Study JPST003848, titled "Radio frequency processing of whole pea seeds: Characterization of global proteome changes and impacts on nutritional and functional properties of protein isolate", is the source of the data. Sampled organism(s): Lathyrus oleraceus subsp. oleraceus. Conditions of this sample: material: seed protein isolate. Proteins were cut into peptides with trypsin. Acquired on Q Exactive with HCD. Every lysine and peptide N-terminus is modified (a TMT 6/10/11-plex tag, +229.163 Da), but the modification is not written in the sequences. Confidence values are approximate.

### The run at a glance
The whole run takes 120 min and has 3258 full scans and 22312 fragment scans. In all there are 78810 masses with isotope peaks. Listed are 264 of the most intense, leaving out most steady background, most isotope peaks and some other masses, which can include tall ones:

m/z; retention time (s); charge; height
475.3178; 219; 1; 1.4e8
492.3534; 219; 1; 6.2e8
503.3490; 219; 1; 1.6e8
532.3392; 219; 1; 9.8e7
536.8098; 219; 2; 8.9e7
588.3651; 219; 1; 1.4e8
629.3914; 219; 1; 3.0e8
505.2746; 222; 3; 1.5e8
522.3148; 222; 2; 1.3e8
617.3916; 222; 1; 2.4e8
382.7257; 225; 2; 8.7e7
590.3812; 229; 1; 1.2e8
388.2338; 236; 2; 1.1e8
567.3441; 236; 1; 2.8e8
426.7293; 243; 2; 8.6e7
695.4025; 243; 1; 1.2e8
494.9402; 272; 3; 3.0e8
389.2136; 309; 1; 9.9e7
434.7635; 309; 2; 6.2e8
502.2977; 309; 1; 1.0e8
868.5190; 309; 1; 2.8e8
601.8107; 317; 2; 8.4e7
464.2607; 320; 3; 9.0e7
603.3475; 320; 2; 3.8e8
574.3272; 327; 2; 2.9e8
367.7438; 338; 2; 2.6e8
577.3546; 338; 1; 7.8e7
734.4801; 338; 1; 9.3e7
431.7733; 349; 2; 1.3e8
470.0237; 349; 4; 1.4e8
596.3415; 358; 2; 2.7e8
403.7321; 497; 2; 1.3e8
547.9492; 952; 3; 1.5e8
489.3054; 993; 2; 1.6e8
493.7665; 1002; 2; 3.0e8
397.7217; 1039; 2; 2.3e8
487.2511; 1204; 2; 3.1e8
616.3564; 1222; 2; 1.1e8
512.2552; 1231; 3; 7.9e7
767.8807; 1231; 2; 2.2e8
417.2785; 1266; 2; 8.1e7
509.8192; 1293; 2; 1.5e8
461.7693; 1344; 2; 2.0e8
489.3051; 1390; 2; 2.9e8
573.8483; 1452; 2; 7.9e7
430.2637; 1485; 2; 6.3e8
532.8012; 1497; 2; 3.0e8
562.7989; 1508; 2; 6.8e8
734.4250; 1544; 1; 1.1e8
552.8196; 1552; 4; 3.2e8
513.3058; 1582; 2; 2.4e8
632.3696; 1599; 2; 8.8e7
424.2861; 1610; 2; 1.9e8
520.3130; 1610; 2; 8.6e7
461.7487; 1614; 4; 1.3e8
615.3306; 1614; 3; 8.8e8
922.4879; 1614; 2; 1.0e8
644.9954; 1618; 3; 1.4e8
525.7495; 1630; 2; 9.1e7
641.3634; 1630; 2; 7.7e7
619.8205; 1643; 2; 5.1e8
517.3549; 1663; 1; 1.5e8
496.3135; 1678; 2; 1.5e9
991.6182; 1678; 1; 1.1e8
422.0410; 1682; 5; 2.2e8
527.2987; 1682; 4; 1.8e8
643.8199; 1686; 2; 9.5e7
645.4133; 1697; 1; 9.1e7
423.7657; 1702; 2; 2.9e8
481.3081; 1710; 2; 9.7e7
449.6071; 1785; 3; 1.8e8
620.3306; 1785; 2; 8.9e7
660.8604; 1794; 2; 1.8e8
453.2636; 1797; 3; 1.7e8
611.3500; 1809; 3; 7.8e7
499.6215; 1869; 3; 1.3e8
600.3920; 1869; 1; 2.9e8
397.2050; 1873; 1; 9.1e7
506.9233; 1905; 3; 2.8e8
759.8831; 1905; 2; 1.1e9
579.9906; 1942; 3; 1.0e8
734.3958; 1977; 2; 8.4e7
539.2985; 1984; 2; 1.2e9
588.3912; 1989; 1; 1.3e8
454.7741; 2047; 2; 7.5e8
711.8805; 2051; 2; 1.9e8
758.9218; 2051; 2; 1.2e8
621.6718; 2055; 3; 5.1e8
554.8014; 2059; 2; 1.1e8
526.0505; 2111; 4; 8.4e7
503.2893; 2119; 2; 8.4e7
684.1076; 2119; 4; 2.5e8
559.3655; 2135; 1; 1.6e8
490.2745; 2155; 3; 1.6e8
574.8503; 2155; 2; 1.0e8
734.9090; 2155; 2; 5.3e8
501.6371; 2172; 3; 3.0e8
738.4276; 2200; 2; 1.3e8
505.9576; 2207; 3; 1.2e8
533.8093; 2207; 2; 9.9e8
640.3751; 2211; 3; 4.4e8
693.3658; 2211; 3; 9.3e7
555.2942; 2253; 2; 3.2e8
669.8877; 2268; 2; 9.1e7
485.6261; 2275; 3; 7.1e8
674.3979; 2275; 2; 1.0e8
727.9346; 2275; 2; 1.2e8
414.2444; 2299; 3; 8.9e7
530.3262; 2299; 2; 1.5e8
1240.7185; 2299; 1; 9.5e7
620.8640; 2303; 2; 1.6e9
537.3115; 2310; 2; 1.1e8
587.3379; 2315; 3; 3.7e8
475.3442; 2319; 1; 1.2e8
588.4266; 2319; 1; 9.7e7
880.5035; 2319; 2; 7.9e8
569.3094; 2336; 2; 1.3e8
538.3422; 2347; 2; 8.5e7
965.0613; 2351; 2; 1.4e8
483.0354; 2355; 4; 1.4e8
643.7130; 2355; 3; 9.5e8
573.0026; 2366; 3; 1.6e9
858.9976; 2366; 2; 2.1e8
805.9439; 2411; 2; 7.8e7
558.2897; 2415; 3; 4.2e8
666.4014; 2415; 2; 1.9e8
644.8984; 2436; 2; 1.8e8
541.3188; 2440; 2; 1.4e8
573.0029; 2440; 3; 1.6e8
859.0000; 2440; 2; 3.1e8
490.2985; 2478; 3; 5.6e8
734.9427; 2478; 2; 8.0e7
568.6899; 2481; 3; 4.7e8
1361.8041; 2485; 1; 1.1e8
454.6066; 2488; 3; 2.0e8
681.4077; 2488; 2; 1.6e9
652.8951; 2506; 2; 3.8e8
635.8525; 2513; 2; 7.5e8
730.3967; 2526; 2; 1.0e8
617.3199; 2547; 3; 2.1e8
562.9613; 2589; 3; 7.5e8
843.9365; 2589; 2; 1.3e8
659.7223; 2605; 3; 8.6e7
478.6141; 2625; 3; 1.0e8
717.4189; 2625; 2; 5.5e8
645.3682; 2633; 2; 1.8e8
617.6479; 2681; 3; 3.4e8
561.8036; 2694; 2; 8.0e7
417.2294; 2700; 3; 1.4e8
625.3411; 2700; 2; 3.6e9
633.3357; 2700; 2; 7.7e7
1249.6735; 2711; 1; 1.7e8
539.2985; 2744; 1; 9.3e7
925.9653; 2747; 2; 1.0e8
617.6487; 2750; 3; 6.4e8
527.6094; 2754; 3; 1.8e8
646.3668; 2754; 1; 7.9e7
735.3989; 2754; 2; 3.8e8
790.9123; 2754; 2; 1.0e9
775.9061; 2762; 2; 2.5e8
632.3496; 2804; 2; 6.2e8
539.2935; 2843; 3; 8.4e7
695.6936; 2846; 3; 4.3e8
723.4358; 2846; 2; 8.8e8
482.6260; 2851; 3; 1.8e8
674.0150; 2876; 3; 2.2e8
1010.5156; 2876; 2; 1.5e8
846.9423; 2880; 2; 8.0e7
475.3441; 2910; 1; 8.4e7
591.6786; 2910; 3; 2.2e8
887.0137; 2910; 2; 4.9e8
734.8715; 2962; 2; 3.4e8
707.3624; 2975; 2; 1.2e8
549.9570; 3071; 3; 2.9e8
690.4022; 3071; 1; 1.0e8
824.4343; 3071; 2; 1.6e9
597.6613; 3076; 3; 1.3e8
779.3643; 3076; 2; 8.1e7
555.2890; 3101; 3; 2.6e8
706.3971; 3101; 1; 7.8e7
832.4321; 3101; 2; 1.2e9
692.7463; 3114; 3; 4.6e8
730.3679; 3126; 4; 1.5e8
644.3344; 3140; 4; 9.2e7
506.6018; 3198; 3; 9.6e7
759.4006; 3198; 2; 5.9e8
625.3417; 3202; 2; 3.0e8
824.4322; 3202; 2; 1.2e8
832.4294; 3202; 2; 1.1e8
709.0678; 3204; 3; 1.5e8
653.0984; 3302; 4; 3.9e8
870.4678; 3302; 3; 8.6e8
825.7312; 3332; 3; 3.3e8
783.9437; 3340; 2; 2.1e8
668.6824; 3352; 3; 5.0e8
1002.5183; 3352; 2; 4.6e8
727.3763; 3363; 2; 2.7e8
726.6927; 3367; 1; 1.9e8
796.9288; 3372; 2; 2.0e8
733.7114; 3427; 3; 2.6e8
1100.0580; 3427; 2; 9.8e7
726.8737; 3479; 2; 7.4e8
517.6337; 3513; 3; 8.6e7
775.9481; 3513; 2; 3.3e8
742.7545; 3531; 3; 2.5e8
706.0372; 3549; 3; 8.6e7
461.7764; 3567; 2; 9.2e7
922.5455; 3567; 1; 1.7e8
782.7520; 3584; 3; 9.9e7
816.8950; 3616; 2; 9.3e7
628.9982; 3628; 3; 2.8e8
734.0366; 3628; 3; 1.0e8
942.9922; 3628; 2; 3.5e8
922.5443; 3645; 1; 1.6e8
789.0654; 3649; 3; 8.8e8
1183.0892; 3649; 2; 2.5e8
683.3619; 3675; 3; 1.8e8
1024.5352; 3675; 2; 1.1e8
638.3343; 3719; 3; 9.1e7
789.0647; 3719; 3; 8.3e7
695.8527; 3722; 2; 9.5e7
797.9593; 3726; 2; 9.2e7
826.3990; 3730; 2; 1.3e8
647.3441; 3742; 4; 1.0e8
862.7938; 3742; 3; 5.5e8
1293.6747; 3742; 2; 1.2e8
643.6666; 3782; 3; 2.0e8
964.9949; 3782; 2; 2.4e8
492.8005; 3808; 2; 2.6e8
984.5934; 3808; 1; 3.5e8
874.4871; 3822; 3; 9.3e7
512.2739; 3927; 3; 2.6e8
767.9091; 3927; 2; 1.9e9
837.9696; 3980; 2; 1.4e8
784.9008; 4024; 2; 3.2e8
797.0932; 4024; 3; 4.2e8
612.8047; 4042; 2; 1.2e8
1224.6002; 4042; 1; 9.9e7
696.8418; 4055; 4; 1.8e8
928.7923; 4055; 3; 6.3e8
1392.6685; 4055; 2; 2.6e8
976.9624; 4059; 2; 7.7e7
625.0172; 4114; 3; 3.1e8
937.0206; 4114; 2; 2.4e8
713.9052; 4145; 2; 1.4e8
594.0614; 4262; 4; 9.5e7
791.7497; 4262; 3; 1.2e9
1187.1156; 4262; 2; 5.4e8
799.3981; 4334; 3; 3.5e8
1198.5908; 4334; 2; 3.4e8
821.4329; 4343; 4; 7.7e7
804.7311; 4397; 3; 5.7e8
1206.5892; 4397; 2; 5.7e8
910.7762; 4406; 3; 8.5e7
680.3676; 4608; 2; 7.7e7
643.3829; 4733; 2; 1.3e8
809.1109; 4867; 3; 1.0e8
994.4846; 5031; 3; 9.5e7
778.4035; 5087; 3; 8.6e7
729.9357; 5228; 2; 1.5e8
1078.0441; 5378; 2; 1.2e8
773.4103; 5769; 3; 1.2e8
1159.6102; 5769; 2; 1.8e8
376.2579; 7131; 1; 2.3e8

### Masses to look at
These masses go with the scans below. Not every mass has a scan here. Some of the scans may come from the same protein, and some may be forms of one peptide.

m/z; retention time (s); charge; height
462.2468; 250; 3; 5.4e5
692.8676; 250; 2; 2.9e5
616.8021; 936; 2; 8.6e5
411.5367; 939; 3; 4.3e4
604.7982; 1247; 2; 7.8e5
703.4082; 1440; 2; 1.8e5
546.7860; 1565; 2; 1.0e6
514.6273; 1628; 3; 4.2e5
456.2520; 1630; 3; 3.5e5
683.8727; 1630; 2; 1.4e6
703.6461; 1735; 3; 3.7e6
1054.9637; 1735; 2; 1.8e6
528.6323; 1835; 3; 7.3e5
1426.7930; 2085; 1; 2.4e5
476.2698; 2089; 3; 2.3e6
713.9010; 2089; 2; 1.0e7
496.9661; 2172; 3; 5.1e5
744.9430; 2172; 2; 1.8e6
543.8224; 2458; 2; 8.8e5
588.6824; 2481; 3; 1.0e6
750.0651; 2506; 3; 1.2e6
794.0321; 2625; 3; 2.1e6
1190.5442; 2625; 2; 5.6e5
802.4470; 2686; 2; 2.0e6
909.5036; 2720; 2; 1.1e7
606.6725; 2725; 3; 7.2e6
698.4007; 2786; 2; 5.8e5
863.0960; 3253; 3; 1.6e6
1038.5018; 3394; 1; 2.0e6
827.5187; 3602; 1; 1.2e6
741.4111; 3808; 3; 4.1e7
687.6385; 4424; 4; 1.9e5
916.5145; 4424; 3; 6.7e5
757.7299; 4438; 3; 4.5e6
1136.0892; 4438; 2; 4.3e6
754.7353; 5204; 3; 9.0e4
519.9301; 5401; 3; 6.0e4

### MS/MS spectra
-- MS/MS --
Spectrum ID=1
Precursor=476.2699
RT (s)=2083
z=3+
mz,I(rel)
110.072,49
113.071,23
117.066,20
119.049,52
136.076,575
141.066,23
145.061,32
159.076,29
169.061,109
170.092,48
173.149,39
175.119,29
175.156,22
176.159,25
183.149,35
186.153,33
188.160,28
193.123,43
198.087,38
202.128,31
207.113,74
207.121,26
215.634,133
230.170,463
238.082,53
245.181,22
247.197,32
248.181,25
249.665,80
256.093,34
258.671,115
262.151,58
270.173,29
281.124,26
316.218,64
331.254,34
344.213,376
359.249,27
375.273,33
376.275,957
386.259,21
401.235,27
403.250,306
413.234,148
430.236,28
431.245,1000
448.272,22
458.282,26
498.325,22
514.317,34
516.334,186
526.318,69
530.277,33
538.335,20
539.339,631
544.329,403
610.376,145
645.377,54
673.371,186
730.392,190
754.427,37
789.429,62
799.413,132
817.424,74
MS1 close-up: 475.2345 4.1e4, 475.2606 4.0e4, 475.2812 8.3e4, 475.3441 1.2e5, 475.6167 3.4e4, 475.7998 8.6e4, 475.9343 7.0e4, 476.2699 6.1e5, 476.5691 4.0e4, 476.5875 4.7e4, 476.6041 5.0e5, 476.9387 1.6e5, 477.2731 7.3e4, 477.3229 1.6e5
Match: NSIEGSAYK
How sure: near certain
Not ruled out: none
Protein: Lipocalin/cytosolic fatty-acid binding domain-containing protein (KIW84_040232, A0A9D4X6Z1)
Annotated peaks:
376.275 → y1
539.339 → y2
270.173 → y2++
610.376 → y3
754.427 → y5
344.213 → b1
431.245 → b2
544.329 → b3
673.371 → b4
730.392 → b5
817.424 → b6
359.249 → y1-NH3
413.234 → b2-H2O
526.318 → b3-H2O
799.413 → b6-H2O
316.218 → a1
403.250 → a2
516.334 → a3
645.377 → a4
789.429 → a6
117.066 → internal GS-CO
141.066 → internal SA-H2O
145.061 → internal GS
159.076 → internal SA
136.076 → imm. Y
230.170 → intact tag

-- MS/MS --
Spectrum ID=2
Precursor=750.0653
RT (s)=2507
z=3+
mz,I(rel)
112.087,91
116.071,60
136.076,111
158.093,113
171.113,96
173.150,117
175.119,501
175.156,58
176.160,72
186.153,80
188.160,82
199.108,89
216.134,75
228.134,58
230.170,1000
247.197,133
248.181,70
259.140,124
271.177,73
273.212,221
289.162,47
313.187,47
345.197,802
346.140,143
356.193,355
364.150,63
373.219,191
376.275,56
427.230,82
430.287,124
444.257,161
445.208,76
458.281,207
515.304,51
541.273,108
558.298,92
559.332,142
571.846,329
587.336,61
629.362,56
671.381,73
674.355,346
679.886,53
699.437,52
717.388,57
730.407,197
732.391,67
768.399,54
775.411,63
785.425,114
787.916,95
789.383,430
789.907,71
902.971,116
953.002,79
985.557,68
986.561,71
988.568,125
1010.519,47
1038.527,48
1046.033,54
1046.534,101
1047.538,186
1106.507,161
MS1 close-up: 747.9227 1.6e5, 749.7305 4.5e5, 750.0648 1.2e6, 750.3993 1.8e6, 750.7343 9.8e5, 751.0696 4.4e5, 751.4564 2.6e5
Match: DLTDDTTDKNLNAPTR
How sure: near certain
Not ruled out: none
Protein: SHSP domain-containing protein (KIW84_051231, A0A9D4WJP8)
Annotated peaks:
175.119 → y1
373.219 → y3
444.257 → y4
558.298 → y5
671.381 → y6
785.425 → y7
571.846 → y8++
629.362 → y9++
679.886 → y10++
730.407 → y11++
787.916 → y12++
345.197 → b1
458.281 → b2
559.332 → b3
674.355 → b4
789.383 → b5
1106.507 → b8
732.391 → b9++
902.971 → b12++
158.093 → y1-NH3
259.140 → y2-NH3
356.193 → y3-NH3
427.230 → y4-NH3
541.273 → y5-NH3
768.399 → y7-NH3
430.287 → a2
171.113 → internal PT-CO
199.108 → internal PT
228.134 → internal NL
587.336 → internal DKN
699.437 → internal KNLN
112.087 → imm. R-NH3
230.170 → intact tag

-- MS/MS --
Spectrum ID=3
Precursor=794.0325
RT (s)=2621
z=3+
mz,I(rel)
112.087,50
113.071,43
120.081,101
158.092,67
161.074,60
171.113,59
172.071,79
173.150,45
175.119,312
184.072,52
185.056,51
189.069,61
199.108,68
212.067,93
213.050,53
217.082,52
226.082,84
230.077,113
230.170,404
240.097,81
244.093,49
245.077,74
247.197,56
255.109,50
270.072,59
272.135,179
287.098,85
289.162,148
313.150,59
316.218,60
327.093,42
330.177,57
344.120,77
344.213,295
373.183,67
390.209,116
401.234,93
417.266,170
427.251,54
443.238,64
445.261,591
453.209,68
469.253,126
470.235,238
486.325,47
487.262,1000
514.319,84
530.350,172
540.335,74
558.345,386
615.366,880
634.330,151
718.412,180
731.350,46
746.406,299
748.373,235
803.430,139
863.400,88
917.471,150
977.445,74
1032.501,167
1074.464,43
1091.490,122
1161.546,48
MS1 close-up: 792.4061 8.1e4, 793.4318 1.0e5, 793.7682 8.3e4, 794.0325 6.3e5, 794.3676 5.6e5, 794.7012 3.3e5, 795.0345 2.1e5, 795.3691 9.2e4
Match: NTLGMGNDEQNNDNFPTNR
How sure: near certain
Not ruled out: none
Protein: Uncharacterized protein (KIW84_077064, A0A9D4W108)
Annotated peaks:
175.119 → y1
289.162 → y2
390.209 → y3
487.262 → y4
634.330 → y5
748.373 → y6
863.400 → y7
977.445 → y8
1091.490 → y9
344.213 → b1
445.261 → b2
558.345 → b3
615.366 → b4
746.406 → b5
803.430 → b6
917.471 → b7
1032.501 → b8
1161.546 → b9
158.092 → y1-NH3
272.135 → y2-NH3
373.183 → y3-NH3
469.253 → y4-H2O
470.235 → y4-NH3
731.350 → y6-NH3
1074.464 → y9-NH3
427.251 → b2-H2O
540.335 → b3-H2O
316.218 → a1
417.266 → a2
530.350 → a3
718.412 → a5
161.074 → internal GM-CO
171.113 → internal LG
172.071 → internal GN
189.069 → internal GM
199.108 → internal PT
217.082 → internal DE-CO
230.077 → internal ND
245.077 → internal DE
287.098 → internal GND
313.150 → internal PTN
344.120 → internal NND
112.087 → imm. R-NH3
120.081 → imm. F
230.170 → intact tag

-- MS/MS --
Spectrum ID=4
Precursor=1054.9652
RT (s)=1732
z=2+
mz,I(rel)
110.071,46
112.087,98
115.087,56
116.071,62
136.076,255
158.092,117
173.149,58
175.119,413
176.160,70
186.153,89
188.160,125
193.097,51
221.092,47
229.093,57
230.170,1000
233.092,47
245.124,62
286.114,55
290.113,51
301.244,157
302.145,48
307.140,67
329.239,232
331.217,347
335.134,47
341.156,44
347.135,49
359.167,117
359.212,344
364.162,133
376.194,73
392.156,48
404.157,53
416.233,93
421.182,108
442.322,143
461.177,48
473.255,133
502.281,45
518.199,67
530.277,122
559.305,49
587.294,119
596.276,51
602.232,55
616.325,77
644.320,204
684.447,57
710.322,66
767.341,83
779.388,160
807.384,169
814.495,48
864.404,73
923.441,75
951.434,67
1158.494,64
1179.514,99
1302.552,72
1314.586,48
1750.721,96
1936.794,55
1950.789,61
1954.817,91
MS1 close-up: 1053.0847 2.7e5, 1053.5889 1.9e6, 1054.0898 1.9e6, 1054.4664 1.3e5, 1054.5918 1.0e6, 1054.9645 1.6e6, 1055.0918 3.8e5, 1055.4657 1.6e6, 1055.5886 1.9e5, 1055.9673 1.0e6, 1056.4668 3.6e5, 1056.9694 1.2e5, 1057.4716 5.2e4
Match: EGGGGGYGSGGGGYGGGGYGGSR
How sure: near certain
Not ruled out: none
Protein: RRM domain-containing protein (KIW84_074274, A0A9D5A092)
Annotated peaks:
175.119 → y1
376.194 → y4
596.276 → y6
710.322 → y8
767.341 → y9
1158.494 → y14
1302.552 → y16
1750.721 → y22
359.212 → b1
416.233 → b2
473.255 → b3
530.277 → b4
587.294 → b5
644.320 → b6
807.384 → b7
864.404 → b8
951.434 → b9
1179.514 → b13
158.092 → y1-NH3
245.124 → y2-NH3
302.145 → y3-NH3
359.167 → y4-NH3
331.217 → a1
502.281 → a4
559.305 → a5
616.325 → a6
779.388 → a7
923.441 → a9
193.097 → internal GY-CO
221.092 → internal GY
229.093 → internal GGGG
335.134 → internal GGGY
112.087 → imm. R-NH3
136.076 → imm. Y
230.170 → intact tag

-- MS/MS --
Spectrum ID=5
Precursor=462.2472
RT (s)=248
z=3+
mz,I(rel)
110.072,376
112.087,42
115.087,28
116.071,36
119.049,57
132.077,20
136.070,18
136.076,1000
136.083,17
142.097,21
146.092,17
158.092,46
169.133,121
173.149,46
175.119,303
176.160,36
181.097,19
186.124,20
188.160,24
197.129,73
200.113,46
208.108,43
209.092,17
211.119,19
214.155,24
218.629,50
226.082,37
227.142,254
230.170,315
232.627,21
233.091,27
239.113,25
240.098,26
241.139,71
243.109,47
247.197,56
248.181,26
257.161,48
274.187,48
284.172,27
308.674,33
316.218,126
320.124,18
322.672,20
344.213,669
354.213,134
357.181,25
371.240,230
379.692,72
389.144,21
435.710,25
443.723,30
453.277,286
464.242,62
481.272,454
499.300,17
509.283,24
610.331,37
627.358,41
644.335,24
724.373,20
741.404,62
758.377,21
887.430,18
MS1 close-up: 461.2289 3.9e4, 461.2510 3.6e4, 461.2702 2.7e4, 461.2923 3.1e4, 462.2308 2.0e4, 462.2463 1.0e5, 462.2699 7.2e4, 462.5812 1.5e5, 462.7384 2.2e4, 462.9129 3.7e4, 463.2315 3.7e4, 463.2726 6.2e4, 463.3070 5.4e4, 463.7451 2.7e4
Match: NHYNQQPVR
How sure: near certain
Not ruled out: none
Protein: Uncharacterized protein (KIW84_050953, A0A9D5ACU2)
Annotated peaks:
175.119 → y1
274.187 → y2
371.240 → y3
186.124 → y3++
499.300 → y4
627.358 → y5
741.404 → y6
344.213 → b1
481.272 → b2
241.139 → b2++
644.335 → b3
322.672 → b3++
758.377 → b4
379.692 → b4++
443.723 → b5++
158.092 → y1-NH3
257.161 → y2-NH3
354.213 → y3-NH3
610.331 → y5-NH3
724.373 → y6-NH3
887.430 → y7-NH3
464.242 → b2-NH3
232.627 → b2-NH3++
316.218 → a1
453.277 → a2
169.133 → internal PV-CO
197.129 → internal PV
243.109 → internal NQ
110.072 → imm. H
112.087 → imm. R-NH3
136.076 → imm. Y
230.170 → intact tag

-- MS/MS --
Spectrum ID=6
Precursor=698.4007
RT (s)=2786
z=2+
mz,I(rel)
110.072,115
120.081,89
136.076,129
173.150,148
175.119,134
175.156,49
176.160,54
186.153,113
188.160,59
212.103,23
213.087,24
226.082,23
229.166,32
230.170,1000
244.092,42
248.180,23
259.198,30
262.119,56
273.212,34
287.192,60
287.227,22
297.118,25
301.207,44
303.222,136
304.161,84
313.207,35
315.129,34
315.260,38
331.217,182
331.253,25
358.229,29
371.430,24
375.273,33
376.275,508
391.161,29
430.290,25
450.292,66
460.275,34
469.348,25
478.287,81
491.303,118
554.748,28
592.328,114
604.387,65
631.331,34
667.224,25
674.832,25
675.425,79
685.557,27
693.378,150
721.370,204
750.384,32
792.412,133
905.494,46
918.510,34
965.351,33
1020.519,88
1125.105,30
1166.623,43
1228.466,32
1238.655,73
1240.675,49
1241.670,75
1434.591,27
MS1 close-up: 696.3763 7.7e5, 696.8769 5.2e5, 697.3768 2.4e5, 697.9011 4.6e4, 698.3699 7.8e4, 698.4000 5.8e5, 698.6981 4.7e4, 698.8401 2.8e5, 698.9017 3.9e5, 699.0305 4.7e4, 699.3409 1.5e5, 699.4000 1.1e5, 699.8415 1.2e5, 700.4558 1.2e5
Match: TFNEALDK
How sure: near certain
Not ruled out: none
Protein: Phosphoglycerate kinase (KIW84_010284, A0A9D5BBA5)
Annotated peaks:
376.275 → y1
491.303 → y2
604.387 → y3
675.425 → y4
918.510 → y6
331.217 → b1
478.287 → b2
592.328 → b3
721.370 → b4
792.412 → b5
905.494 → b6
1020.519 → b7
460.275 → b2-H2O
303.222 → a1
450.292 → a2
693.378 → a4
297.118 → internal NEA-H2O
315.129 → internal NEA
391.161 → internal FNE
120.081 → imm. F
230.170 → intact tag

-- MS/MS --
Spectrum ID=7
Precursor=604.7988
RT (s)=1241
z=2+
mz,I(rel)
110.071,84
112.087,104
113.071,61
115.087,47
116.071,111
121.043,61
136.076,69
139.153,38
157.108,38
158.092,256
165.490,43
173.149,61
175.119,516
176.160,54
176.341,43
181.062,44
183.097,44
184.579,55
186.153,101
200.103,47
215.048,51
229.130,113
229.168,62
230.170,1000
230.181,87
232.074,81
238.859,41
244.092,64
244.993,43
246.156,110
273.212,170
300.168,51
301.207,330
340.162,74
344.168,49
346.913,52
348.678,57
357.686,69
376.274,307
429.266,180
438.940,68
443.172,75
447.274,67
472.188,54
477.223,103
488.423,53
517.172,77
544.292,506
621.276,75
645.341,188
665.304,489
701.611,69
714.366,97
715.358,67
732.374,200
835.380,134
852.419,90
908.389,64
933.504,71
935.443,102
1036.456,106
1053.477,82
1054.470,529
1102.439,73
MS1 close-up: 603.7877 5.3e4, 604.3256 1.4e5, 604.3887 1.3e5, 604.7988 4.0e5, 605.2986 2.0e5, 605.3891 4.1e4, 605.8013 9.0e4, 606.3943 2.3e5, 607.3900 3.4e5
Match: AQDTSCQAR
How sure: near certain
Not ruled out: none
Protein: Uncharacterized protein (KIW84_077064, A0A9D4W108)
Annotated peaks:
175.119 → y1
246.156 → y2
477.223 → y4
665.304 → y6
908.389 → y8
301.207 → b1
429.266 → b2
544.292 → b3
645.341 → b4
732.374 → b5
835.380 → b6
157.108 → y1-H2O
158.092 → y1-NH3
229.130 → y2-NH3
714.366 → b5-H2O
273.212 → a1
200.103 → internal QA
232.074 → internal CQ
244.092 → internal QD
112.087 → imm. R-NH3
230.170 → intact tag

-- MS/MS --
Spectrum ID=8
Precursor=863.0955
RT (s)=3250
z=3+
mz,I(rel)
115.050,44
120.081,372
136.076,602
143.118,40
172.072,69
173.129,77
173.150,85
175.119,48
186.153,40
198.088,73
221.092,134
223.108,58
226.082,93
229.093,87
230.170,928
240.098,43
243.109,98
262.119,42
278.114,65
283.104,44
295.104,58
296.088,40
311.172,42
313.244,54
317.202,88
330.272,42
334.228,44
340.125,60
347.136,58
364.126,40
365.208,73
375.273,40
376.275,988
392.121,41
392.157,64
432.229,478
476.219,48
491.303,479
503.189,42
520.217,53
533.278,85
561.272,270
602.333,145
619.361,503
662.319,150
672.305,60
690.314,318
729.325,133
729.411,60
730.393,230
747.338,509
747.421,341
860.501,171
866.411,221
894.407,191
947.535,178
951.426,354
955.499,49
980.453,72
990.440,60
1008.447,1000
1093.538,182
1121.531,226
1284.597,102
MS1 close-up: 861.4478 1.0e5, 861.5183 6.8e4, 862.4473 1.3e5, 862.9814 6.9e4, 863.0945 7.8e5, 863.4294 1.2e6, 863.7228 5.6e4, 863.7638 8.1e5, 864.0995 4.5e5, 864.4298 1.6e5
Match: SDEEGFGGIYGGNQSLQQDK
How sure: near certain
Not ruled out: none
Protein: Late embryogenesis abundant protein (KIW84_024631, A0A9D4YJT2)
Annotated peaks:
376.275 → y1
491.303 → y2
619.361 → y3
747.421 → y4
860.501 → y5
947.535 → y6
317.202 → b1
432.229 → b2
561.272 → b3
690.314 → b4
747.338 → b5
894.407 → b6
951.426 → b7
1008.447 → b8
1121.531 → b9
1284.597 → b10
602.333 → y3-NH3
729.411 → y4-H2O
730.393 → y4-NH3
365.208 → y4-H2O++
672.305 → b4-H2O
729.325 → b5-H2O
990.440 → b8-H2O
533.278 → a3
662.319 → a4
866.411 → a6
980.453 → a8
1093.538 → a9
115.050 → internal GG
172.072 → internal GN
221.092 → internal YG
229.093 → internal GGN
243.109 → internal NQ
262.119 → internal GFG
278.114 → internal YGG
392.157 → internal YGGN
120.081 → imm. F
136.076 → imm. Y
230.170 → intact tag

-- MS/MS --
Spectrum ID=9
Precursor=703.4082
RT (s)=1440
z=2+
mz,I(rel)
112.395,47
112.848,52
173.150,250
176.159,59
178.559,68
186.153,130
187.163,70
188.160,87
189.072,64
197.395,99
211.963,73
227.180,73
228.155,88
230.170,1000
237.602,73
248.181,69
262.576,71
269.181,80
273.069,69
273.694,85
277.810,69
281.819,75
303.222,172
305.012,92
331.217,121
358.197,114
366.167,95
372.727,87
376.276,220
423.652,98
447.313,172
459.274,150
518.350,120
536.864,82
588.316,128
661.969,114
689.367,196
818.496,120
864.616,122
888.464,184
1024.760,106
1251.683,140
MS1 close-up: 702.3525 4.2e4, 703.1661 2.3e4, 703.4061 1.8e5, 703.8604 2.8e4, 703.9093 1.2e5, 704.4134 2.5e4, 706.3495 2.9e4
Match: TQQ(deam)TAQAAK
How sure: very likely
Not ruled out: none
Protein: Uncharacterized protein (KIW84_077064, A0A9D4W108)
Annotated peaks:
376.276 → y1
447.313 → y2
518.350 → y3
818.496 → y6
331.217 → b1
459.274 → b2
588.316 → b3
689.367 → b4
888.464 → b6
303.222 → a1
230.170 → intact tag

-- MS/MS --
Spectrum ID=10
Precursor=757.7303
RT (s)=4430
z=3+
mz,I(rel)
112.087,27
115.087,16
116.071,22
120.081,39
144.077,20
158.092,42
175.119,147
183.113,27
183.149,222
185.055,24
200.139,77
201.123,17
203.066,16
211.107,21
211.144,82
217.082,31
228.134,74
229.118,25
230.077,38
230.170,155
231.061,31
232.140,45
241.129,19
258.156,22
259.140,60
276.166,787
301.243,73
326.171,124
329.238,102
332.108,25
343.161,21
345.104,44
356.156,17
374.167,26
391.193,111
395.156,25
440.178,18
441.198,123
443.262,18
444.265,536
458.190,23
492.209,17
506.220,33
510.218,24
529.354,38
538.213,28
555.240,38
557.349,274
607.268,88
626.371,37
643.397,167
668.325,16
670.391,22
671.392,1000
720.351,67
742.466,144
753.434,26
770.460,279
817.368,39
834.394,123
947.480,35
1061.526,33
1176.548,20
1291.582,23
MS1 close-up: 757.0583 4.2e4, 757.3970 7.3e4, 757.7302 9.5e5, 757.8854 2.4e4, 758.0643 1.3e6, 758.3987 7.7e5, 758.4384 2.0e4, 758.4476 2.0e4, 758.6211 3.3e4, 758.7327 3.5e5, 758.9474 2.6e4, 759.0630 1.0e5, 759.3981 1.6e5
Match: VDLNVPLDDNLNITDDTR
How sure: near certain
Not ruled out: none
Protein: Phosphoglycerate kinase (KIW84_010284, A0A9D5BBA5)
Annotated peaks:
175.119 → y1
276.166 → y2
391.193 → y3
506.220 → y4
607.268 → y5
720.351 → y6
834.394 → y7
947.480 → y8
1061.526 → y9
1176.548 → y10
1291.582 → y11
329.238 → b1
444.265 → b2
557.349 → b3
671.392 → b4
770.460 → b5
158.092 → y1-NH3
258.156 → y2-H2O
259.140 → y2-NH3
374.167 → y3-NH3
817.368 → y7-NH3
753.434 → b5-NH3
301.243 → a1
529.354 → a3
643.397 → a4
742.466 → a5
183.149 → internal PL-CO
200.139 → internal LN-CO
201.123 → internal DL-CO
203.066 → internal DD-CO
211.144 → internal PL
217.082 → internal TD
228.134 → internal LN
229.118 → internal DL
230.077 → internal DN
231.061 → internal DD
326.171 → internal PLD
332.108 → internal TDD
343.161 → internal DLN
345.104 → internal DDN
441.198 → internal PLDD
458.190 → internal LDDN
555.240 → internal PLDDN
668.325 → internal PLDDNL
112.087 → imm. R-NH3
230.170 → intact tag

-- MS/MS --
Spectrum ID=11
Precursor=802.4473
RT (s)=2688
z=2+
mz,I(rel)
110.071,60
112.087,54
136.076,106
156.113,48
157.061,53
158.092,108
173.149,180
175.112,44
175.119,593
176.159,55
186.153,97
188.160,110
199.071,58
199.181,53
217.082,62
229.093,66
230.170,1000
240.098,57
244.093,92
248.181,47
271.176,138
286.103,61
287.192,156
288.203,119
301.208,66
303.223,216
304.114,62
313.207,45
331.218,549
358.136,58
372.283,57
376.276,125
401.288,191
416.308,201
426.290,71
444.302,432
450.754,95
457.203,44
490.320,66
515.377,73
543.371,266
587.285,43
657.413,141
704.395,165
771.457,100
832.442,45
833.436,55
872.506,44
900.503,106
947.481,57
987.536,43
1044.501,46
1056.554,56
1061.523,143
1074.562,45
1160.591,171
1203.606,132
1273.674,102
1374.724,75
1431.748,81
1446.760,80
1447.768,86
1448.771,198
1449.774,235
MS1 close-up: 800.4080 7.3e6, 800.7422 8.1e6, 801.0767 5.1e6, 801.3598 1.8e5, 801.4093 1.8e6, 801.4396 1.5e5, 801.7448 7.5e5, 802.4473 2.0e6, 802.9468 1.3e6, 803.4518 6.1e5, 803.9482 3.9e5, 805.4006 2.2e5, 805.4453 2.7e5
Match: TIVNNESSEIIR
How sure: near certain
Not ruled out: none
Protein: GST C-terminal domain-containing protein (KIW84_073358, A0A9D4ZX85)
Annotated peaks:
175.119 → y1
288.203 → y2
401.288 → y3
704.395 → y6
833.436 → y7
947.481 → y8
1061.523 → y9
1160.591 → y10
1273.674 → y11
331.218 → b1
444.302 → b2
543.371 → b3
657.413 → b4
771.457 → b5
900.503 → b6
987.536 → b7
1074.562 → b8
1203.606 → b9
158.092 → y1-NH3
271.176 → y2-NH3
1044.501 → y9-NH3
426.290 → b2-H2O
1056.554 → b8-H2O
303.223 → a1
416.308 → a2
515.377 → a3
872.506 → a6
199.071 → internal ES-H2O
217.082 → internal ES
229.093 → internal NN
244.093 → internal NE
286.103 → internal ESS-H2O
304.114 → internal ESS
358.136 → internal NNE
457.203 → internal VNNE
112.087 → imm. R-NH3
230.170 → intact tag

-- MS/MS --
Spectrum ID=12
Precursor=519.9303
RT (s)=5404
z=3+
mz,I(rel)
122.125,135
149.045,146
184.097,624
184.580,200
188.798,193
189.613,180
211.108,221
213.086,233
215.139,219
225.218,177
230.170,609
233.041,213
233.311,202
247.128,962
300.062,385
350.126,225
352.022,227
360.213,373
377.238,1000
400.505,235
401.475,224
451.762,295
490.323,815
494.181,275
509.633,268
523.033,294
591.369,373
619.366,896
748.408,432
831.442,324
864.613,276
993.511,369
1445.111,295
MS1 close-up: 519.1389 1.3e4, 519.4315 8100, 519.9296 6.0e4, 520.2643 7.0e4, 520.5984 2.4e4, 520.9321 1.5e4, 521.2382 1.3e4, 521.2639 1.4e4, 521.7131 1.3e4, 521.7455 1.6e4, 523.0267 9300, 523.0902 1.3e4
Match: unidentified

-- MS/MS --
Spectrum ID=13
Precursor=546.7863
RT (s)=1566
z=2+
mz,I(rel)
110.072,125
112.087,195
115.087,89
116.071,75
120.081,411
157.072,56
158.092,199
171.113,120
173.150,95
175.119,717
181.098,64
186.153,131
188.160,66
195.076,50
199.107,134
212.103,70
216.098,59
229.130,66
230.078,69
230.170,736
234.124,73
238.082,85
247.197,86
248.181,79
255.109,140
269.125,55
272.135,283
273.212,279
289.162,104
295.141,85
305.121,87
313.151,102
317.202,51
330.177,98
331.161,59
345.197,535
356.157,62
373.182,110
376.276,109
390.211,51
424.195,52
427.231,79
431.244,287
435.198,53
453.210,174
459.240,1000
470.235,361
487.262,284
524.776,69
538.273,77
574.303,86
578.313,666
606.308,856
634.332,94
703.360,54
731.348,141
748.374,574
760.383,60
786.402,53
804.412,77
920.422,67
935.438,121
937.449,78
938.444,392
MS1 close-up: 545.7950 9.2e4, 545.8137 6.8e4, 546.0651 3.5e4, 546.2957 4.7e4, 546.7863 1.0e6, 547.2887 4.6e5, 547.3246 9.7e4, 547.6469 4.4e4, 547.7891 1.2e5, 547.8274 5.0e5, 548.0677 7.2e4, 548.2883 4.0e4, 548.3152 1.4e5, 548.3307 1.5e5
Relative to scan 3, this peptide measures about 1287.52 Da lighter. Shared peaks include scan 3's y1, y2, y3, y4, y5 and y6.
Match: DNFPTNR
How sure: near certain
Not ruled out: none
Protein: Uncharacterized protein (KIW84_077064, A0A9D4W108)
Annotated peaks:
175.119 → y1
289.162 → y2
390.211 → y3
487.262 → y4
634.332 → y5
748.374 → y6
345.197 → b1
459.240 → b2
606.308 → b3
703.360 → b4
804.412 → b5
158.092 → y1-NH3
272.135 → y2-NH3
373.182 → y3-NH3
470.235 → y4-NH3
731.348 → y6-NH3
786.402 → b5-H2O
317.202 → a1
431.244 → a2
578.313 → a3
538.273 → precursor-NH3++
171.113 → internal PT-CO
181.098 → internal PT-H2O
199.107 → internal PT
216.098 → internal TN
295.141 → internal PTN-H2O
313.151 → internal PTN
112.087 → imm. R-NH3
120.081 → imm. F
230.170 → intact tag

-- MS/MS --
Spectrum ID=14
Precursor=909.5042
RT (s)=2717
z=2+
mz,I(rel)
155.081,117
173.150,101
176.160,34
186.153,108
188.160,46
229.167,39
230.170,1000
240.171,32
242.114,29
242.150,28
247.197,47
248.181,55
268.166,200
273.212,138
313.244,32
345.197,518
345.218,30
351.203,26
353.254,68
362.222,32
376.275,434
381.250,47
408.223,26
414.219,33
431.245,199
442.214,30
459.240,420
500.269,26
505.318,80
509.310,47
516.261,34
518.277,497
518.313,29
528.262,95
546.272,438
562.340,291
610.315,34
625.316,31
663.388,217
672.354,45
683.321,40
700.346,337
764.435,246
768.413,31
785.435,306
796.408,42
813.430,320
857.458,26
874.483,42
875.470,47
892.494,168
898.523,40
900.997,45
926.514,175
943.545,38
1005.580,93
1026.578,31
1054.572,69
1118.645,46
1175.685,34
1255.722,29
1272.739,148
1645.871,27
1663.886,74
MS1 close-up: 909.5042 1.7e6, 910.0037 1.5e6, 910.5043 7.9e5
Match: DNSPGLLQTTGEK
How sure: near certain
Not ruled out: none
Protein: Uncharacterized protein (KIW84_077064, A0A9D4W108)
Annotated peaks:
376.275 → y1
505.318 → y2
562.340 → y3
663.388 → y4
764.435 → y5
892.494 → y6
1005.580 → y7
1175.685 → y9
1272.739 → y10
345.197 → b1
459.240 → b2
546.272 → b3
700.346 → b5
813.430 → b6
926.514 → b7
1054.572 → b8
874.483 → y6-H2O
875.470 → y6-NH3
442.214 → b2-NH3
528.262 → b3-H2O
625.316 → b4-H2O
683.321 → b5-NH3
796.408 → b6-NH3
431.245 → a2
518.277 → a3
672.354 → a5
785.435 → a6
898.523 → a7
1026.578 → a8
900.997 → precursor-NH3++
155.081 → internal PG
242.114 → internal SPG
242.150 → internal LQ
268.166 → internal PGL
381.250 → internal PGLL
509.310 → internal PGLLQ
230.170 → intact tag

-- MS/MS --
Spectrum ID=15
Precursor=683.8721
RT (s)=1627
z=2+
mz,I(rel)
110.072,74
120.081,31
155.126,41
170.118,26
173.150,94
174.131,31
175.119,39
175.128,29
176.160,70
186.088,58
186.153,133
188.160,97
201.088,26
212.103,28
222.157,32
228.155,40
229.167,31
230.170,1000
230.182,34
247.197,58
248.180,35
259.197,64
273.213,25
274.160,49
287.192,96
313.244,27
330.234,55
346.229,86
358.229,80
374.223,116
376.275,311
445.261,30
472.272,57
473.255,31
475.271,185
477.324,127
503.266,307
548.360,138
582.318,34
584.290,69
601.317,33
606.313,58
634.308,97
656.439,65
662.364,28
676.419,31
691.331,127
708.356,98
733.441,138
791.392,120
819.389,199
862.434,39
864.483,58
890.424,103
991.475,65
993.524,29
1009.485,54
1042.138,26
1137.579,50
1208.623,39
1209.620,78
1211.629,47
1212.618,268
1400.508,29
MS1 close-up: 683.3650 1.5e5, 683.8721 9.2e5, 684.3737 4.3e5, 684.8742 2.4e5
Match: GSEMGQATK
How sure: near certain
Not ruled out: none
Protein: Uncharacterized protein (KIW84_077064, A0A9D4W108)
Annotated peaks:
376.275 → y1
477.324 → y2
548.360 → y3
676.419 → y4
733.441 → y5
864.483 → y6
993.524 → y7
287.192 → b1
374.223 → b2
503.266 → b3
634.308 → b4
691.331 → b5
819.389 → b6
890.424 → b7
991.475 → b8
259.197 → a1
346.229 → a2
475.271 → a3
606.313 → a4
791.392 → a6
862.434 → a7
230.170 → intact tag

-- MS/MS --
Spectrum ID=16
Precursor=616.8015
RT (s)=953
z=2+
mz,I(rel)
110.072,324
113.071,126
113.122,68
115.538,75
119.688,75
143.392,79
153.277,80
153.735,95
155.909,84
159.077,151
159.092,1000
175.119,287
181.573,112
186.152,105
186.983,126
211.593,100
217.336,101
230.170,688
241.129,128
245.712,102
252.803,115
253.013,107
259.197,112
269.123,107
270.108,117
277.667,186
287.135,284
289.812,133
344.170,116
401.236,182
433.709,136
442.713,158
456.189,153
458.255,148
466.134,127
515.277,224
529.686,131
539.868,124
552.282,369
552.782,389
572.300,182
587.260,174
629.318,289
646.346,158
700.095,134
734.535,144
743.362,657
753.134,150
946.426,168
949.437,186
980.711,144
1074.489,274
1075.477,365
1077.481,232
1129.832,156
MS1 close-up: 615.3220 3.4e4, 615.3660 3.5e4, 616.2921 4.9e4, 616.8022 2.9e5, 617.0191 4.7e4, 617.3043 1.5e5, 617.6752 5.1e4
Match: GGGGGGGNWRE
How sure: very likely
Not ruled out: none
Protein: RRM domain-containing protein (KIW84_074274, A0A9D5A092)
Annotated peaks:
401.236 → b3
458.255 → b4
515.277 → b5
572.300 → b6
629.318 → b7
743.362 → b8
287.135 → y2-NH3
587.260 → y4-NH3
259.197 → a1
159.092 → imm. W
230.170 → intact tag

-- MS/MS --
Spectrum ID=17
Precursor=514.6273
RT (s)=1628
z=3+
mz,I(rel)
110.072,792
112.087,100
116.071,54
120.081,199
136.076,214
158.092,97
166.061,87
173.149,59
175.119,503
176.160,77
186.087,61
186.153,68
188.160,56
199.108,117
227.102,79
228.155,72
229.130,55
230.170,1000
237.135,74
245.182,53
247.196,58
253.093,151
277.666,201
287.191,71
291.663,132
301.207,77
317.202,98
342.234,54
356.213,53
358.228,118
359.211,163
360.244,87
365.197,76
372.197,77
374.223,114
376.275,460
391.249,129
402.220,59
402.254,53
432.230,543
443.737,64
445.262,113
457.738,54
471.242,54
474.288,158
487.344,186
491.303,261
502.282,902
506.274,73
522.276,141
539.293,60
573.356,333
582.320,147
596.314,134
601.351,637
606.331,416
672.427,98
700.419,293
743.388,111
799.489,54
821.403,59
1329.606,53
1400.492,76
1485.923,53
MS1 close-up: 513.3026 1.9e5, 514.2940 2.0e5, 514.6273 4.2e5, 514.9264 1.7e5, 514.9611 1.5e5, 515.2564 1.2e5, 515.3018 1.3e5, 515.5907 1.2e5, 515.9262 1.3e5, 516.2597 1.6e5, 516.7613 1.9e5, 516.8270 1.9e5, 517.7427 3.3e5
Match: GSQVVVHDDK
How sure: near certain
Not ruled out: none
Protein: Cytochrome P450 (KIW84_011361, A0A9D5BEQ9)
Annotated peaks:
376.275 → y1
491.303 → y2
606.331 → y3
743.388 → y4
372.197 → y4++
287.191 → b1
374.223 → b2
502.282 → b3
601.351 → b4
700.419 → b5
799.489 → b6
356.213 → b2-H2O
474.288 → a3
573.356 → a4
672.427 → a5
110.072 → imm. H
230.170 → intact tag

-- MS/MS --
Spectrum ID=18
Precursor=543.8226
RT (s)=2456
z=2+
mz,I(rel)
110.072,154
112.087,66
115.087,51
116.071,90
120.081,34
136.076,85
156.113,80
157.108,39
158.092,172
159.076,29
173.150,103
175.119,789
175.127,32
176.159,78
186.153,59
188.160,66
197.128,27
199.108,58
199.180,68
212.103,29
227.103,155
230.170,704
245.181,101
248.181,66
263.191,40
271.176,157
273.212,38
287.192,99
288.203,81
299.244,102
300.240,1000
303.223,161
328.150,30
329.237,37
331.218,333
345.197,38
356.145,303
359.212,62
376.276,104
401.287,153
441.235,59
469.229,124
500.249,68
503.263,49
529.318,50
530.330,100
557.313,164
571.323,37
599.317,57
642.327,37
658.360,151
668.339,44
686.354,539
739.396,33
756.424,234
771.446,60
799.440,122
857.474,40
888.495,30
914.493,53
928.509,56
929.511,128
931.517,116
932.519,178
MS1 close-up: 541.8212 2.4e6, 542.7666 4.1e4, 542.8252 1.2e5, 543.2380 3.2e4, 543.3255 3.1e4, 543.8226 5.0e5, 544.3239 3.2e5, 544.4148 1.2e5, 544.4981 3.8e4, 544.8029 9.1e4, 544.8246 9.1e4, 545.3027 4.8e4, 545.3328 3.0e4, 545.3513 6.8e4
Match: TPEEILR
How sure: near certain
Not ruled out: none
Protein: Desiccation-related protein PCC13-62 (KIW84_014454, A0A9D5BN09)
Annotated peaks:
175.119 → y1
288.203 → y2
401.287 → y3
530.330 → y4
756.424 → y6
331.218 → b1
557.313 → b3
686.354 → b4
799.440 → b5
157.108 → y1-H2O
158.092 → y1-NH3
271.176 → y2-NH3
739.396 → y6-NH3
668.339 → b4-H2O
303.223 → a1
529.318 → a3
658.360 → a4
771.446 → a5
356.145 → internal PEE
469.229 → internal PEEI
112.087 → imm. R-NH3
230.170 → intact tag

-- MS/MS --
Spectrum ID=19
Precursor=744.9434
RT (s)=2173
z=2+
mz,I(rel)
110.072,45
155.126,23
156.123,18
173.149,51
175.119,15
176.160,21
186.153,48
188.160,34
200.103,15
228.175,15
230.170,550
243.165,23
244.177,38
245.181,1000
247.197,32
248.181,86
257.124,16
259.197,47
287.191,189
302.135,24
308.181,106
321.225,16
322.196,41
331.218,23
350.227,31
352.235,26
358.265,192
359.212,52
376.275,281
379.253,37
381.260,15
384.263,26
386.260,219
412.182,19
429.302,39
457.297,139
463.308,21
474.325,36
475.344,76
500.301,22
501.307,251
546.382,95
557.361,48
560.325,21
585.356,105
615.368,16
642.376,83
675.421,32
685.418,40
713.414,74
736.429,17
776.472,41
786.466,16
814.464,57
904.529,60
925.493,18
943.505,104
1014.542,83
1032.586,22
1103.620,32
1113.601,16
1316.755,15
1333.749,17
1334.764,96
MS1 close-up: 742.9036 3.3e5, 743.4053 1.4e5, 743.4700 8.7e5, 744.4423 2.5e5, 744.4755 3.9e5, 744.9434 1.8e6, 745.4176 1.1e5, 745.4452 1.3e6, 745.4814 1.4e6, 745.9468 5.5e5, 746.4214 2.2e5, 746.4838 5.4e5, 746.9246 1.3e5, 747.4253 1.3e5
Match: GVAQGATEAVK
How sure: near certain
Not ruled out: none
Protein: Uncharacterized protein (KIW84_077064, A0A9D4W108)
Annotated peaks:
376.275 → y1
475.344 → y2
546.382 → y3
675.421 → y4
776.472 → y5
904.529 → y7
1032.586 → y8
1103.620 → y9
287.191 → b1
386.260 → b2
457.297 → b3
585.356 → b4
642.376 → b5
713.414 → b6
814.464 → b7
943.505 → b8
1014.542 → b9
1113.601 → b10
925.493 → b8-H2O
259.197 → a1
358.265 → a2
429.302 → a3
557.361 → a4
685.418 → a6
786.466 → a7
736.429 → precursor-NH3++
257.124 → internal AQG
302.135 → internal ATE
230.170 → intact tag

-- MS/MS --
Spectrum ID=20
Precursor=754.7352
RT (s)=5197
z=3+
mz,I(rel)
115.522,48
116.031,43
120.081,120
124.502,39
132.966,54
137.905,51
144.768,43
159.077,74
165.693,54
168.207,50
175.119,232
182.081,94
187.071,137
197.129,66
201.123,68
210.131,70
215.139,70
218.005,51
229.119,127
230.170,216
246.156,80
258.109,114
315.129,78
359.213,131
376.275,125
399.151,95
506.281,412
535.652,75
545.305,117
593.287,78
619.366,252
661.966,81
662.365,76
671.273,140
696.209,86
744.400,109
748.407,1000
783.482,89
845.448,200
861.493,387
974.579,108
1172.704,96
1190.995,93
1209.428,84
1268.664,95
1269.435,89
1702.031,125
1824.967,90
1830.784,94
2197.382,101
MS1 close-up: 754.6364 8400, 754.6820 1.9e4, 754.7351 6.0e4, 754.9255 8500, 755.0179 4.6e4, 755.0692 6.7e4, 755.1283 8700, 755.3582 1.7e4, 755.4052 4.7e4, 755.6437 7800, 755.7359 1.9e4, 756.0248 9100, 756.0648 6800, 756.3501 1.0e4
Match: EFLELIDAADATAQGEIAR
How sure: near certain
Not ruled out: none
Protein: Transducin/WD40 repeat-like superfamily protein (KIW84_030755, A0A9D4XQL1)
Annotated peaks:
175.119 → y1
246.156 → y2
545.305 → y5
744.400 → y7
845.448 → y8
359.213 → b1
506.281 → b2
619.366 → b3
748.407 → b4
861.493 → b5
974.579 → b6
159.077 → internal DA-CO
187.071 → internal DA
201.123 → internal ID-CO
229.119 → internal ID
258.109 → internal DAA
315.129 → internal QGE
120.081 → imm. F
230.170 → intact tag

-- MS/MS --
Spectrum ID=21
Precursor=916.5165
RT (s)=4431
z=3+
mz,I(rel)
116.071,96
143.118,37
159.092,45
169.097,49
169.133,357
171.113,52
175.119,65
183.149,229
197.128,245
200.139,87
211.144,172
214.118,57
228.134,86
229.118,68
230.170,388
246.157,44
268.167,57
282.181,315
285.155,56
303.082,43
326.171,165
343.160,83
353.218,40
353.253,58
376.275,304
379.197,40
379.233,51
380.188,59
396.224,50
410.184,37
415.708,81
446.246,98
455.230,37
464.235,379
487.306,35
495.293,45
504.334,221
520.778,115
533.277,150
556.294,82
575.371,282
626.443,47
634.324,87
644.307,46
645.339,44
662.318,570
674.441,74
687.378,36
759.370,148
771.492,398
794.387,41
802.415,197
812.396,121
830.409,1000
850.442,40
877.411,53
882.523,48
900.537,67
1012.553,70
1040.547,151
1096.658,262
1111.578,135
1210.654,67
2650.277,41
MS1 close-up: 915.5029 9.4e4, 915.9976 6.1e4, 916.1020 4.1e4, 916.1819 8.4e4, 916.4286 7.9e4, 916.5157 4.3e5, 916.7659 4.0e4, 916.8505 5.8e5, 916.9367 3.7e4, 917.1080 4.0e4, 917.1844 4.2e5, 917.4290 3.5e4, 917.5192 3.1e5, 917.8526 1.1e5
Match: SESEPAPLAVNIDVPVEPVAQK
How sure: near certain
Not ruled out: none
Protein: Glycerol-3-phosphate O-acyltransferase 2 (KIW84_040215, A0A9D5APF7)
Annotated peaks:
376.275 → y1
504.334 → y2
575.371 → y3
674.441 → y4
771.492 → y5
900.537 → y6
1096.658 → y8
446.246 → b2
533.277 → b3
662.318 → b4
759.370 → b5
830.409 → b6
1040.547 → b8
1111.578 → b9
1210.654 → b10
487.306 → y2-NH3
882.523 → y6-H2O
644.307 → b4-H2O
812.396 → b6-H2O
634.324 → a4
802.415 → a6
1012.553 → a8
143.118 → internal AV-CO
169.097 → internal PA
169.133 → internal VP-CO
171.113 → internal AV
183.149 → internal PL-CO
197.128 → internal VP
200.139 → internal NI-CO
211.144 → internal PL
214.118 → internal VN
228.134 → internal NI
229.118 → internal ID
268.167 → internal PVA
282.181 → internal APL
285.155 → internal AVN
326.171 → internal PVE
343.160 → internal NID
353.218 → internal APLA
379.233 → internal PAPL
396.224 → internal PVAQ
495.293 → internal PLAVN
230.170 → intact tag

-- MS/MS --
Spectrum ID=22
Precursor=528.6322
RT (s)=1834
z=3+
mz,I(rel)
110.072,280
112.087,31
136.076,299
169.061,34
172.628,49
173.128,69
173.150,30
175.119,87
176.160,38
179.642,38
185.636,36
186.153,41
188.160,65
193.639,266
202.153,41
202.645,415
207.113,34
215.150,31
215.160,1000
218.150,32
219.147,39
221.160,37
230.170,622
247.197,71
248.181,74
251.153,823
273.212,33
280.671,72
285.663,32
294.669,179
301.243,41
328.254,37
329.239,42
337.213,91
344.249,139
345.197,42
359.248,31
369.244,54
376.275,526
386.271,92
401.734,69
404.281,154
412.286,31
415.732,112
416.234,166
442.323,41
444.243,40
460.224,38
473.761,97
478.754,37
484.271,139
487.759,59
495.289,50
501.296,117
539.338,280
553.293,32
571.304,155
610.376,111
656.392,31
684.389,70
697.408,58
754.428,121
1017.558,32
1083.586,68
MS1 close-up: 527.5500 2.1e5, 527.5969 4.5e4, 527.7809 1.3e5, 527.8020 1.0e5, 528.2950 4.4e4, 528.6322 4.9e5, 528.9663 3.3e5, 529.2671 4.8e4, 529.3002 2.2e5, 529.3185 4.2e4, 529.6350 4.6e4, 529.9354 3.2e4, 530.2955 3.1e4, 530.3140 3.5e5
Against scan 1, this peptide measures about 157.09 Da heavier. Recurring here: that scan's y1, y2, y3 and y5. Moved by the same mass: that scan's b1 to 501.296 (b2 here).
Match: RN(deam)SIEGSAYK
How sure: near certain
Not ruled out: none
Protein: Lipocalin/cytosolic fatty-acid binding domain-containing protein (KIW84_040232, A0A9D4X6Z1)
Annotated peaks:
376.275 → y1
539.338 → y2
610.376 → y3
697.408 → y4
754.428 → y5
1083.586 → y8
386.271 → b1
193.639 → b1++
501.296 → b2
251.153 → b2++
294.669 → b3++
415.732 → b5++
444.243 → b6++
487.759 → b7++
359.248 → y1-NH3
484.271 → b2-NH3
571.304 → b3-NH3
285.663 → b3-H2O++
684.389 → b4-NH3
478.754 → b7-H2O++
112.087 → imm. R-NH3
136.076 → imm. Y
230.170 → intact tag

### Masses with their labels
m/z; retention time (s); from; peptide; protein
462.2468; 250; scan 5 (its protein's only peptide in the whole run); NHYNQQPVR; Uncharacterized protein (A0A9D5ACU2) (rests on one peptide)
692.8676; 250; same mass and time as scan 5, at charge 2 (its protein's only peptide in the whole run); NHYNQQPVR; Uncharacterized protein (A0A9D5ACU2) (rests on one peptide)
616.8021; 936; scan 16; GGGGGGGNWRE; RRM domain-containing protein (A0A9D5A092)
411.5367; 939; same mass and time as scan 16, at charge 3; GGGGGGGNWRE; RRM domain-containing protein (A0A9D5A092)
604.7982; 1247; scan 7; AQDTSCQAR; Uncharacterized protein (A0A9D4W108)
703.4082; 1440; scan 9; TQQ(deam)TAQAAK; Uncharacterized protein (A0A9D4W108)
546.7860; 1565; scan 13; DNFPTNR; Uncharacterized protein (A0A9D4W108)
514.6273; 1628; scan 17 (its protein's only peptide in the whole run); GSQVVVHDDK; Cytochrome P450 (A0A9D5BEQ9) (rests on one peptide)
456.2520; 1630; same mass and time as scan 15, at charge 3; GSEMGQATK; Uncharacterized protein (A0A9D4W108)
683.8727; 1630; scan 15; GSEMGQATK; Uncharacterized protein (A0A9D4W108)
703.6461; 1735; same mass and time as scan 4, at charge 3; EGGGGGYGSGGGGYGGGGYGGSR; RRM domain-containing protein (A0A9D5A092)
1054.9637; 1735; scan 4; EGGGGGYGSGGGGYGGGGYGGSR; RRM domain-containing protein (A0A9D5A092)
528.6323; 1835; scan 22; RN(deam)SIEGSAYK; Lipocalin/cytosolic fatty-acid binding domain-containing protein (A0A9D4X6Z1)
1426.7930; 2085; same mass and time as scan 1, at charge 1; NSIEGSAYK; Lipocalin/cytosolic fatty-acid binding domain-containing protein (A0A9D4X6Z1)
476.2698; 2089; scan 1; NSIEGSAYK; Lipocalin/cytosolic fatty-acid binding domain-containing protein (A0A9D4X6Z1)
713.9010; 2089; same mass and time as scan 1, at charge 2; NSIEGSAYK; Lipocalin/cytosolic fatty-acid binding domain-containing protein (A0A9D4X6Z1)
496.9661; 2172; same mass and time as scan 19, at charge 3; GVAQGATEAVK; Uncharacterized protein (A0A9D4W108)
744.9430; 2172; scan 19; GVAQGATEAVK; Uncharacterized protein (A0A9D4W108)
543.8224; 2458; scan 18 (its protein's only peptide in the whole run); TPEEILR; Desiccation-related protein PCC13-62 (A0A9D5BN09) (rests on one peptide)
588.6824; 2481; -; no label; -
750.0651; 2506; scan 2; DLTDDTTDKNLNAPTR; SHSP domain-containing protein (A0A9D4WJP8)
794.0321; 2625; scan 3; NTLGMGNDEQNNDNFPTNR; Uncharacterized protein (A0A9D4W108)
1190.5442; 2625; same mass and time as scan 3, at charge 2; NTLGMGNDEQNNDNFPTNR; Uncharacterized protein (A0A9D4W108)
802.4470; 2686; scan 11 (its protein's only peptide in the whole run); TIVNNESSEIIR; GST C-terminal domain-containing protein (A0A9D4ZX85) (rests on one peptide)
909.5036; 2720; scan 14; DNSPGLLQTTGEK; Uncharacterized protein (A0A9D4W108)
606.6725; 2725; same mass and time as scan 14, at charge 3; DNSPGLLQTTGEK; Uncharacterized protein (A0A9D4W108)
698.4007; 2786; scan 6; TFNEALDK; Phosphoglycerate kinase (A0A9D5BBA5)
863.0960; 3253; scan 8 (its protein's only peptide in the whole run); SDEEGFGGIYGGNQSLQQDK; Late embryogenesis abundant protein (A0A9D4YJT2) (rests on one peptide)
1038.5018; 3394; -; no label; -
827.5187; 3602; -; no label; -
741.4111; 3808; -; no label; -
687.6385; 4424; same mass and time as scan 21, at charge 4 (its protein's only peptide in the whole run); SESEPAPLAVNIDVPVEPVAQK; Glycerol-3-phosphate O-acyltransferase 2 (A0A9D5APF7) (rests on one peptide)
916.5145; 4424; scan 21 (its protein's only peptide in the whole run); SESEPAPLAVNIDVPVEPVAQK; Glycerol-3-phosphate O-acyltransferase 2 (A0A9D5APF7) (rests on one peptide)
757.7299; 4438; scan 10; VDLNVPLDDNLNITDDTR; Phosphoglycerate kinase (A0A9D5BBA5)
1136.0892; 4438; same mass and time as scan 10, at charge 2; VDLNVPLDDNLNITDDTR; Phosphoglycerate kinase (A0A9D5BBA5)
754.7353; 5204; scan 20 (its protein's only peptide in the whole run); EFLELIDAADATAQGEIAR; Transducin/WD40 repeat-like superfamily protein (A0A9D4XQL1) (rests on one peptide)
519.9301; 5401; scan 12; no label; -

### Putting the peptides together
- Scans 1 and 22: 2 peptides of Lipocalin/cytosolic fatty-acid binding domain-containing protein (KIW84_040232, A0A9D4X6Z1). These scans cover residues 66-75 of its 170 residues.
- Scans 3, 7, 9, 13, 14, 15 and 19: 7 peptides of Uncharacterized protein (KIW84_077064, A0A9D4W108). These scans cover residues 50-58, 72-80, 83-91, 99-111 and 114-143 of its 144 residues.
- Scans 4 and 16: 2 peptides of RRM domain-containing protein (KIW84_074274, A0A9D5A092). These scans cover residues 120-142 and 158-168 of its 168 residues.
- Scans 6 and 10: 2 peptides of Phosphoglycerate kinase (KIW84_010284, A0A9D5BBA5). These scans cover residues 118-135 and 401-408 of its 495 residues.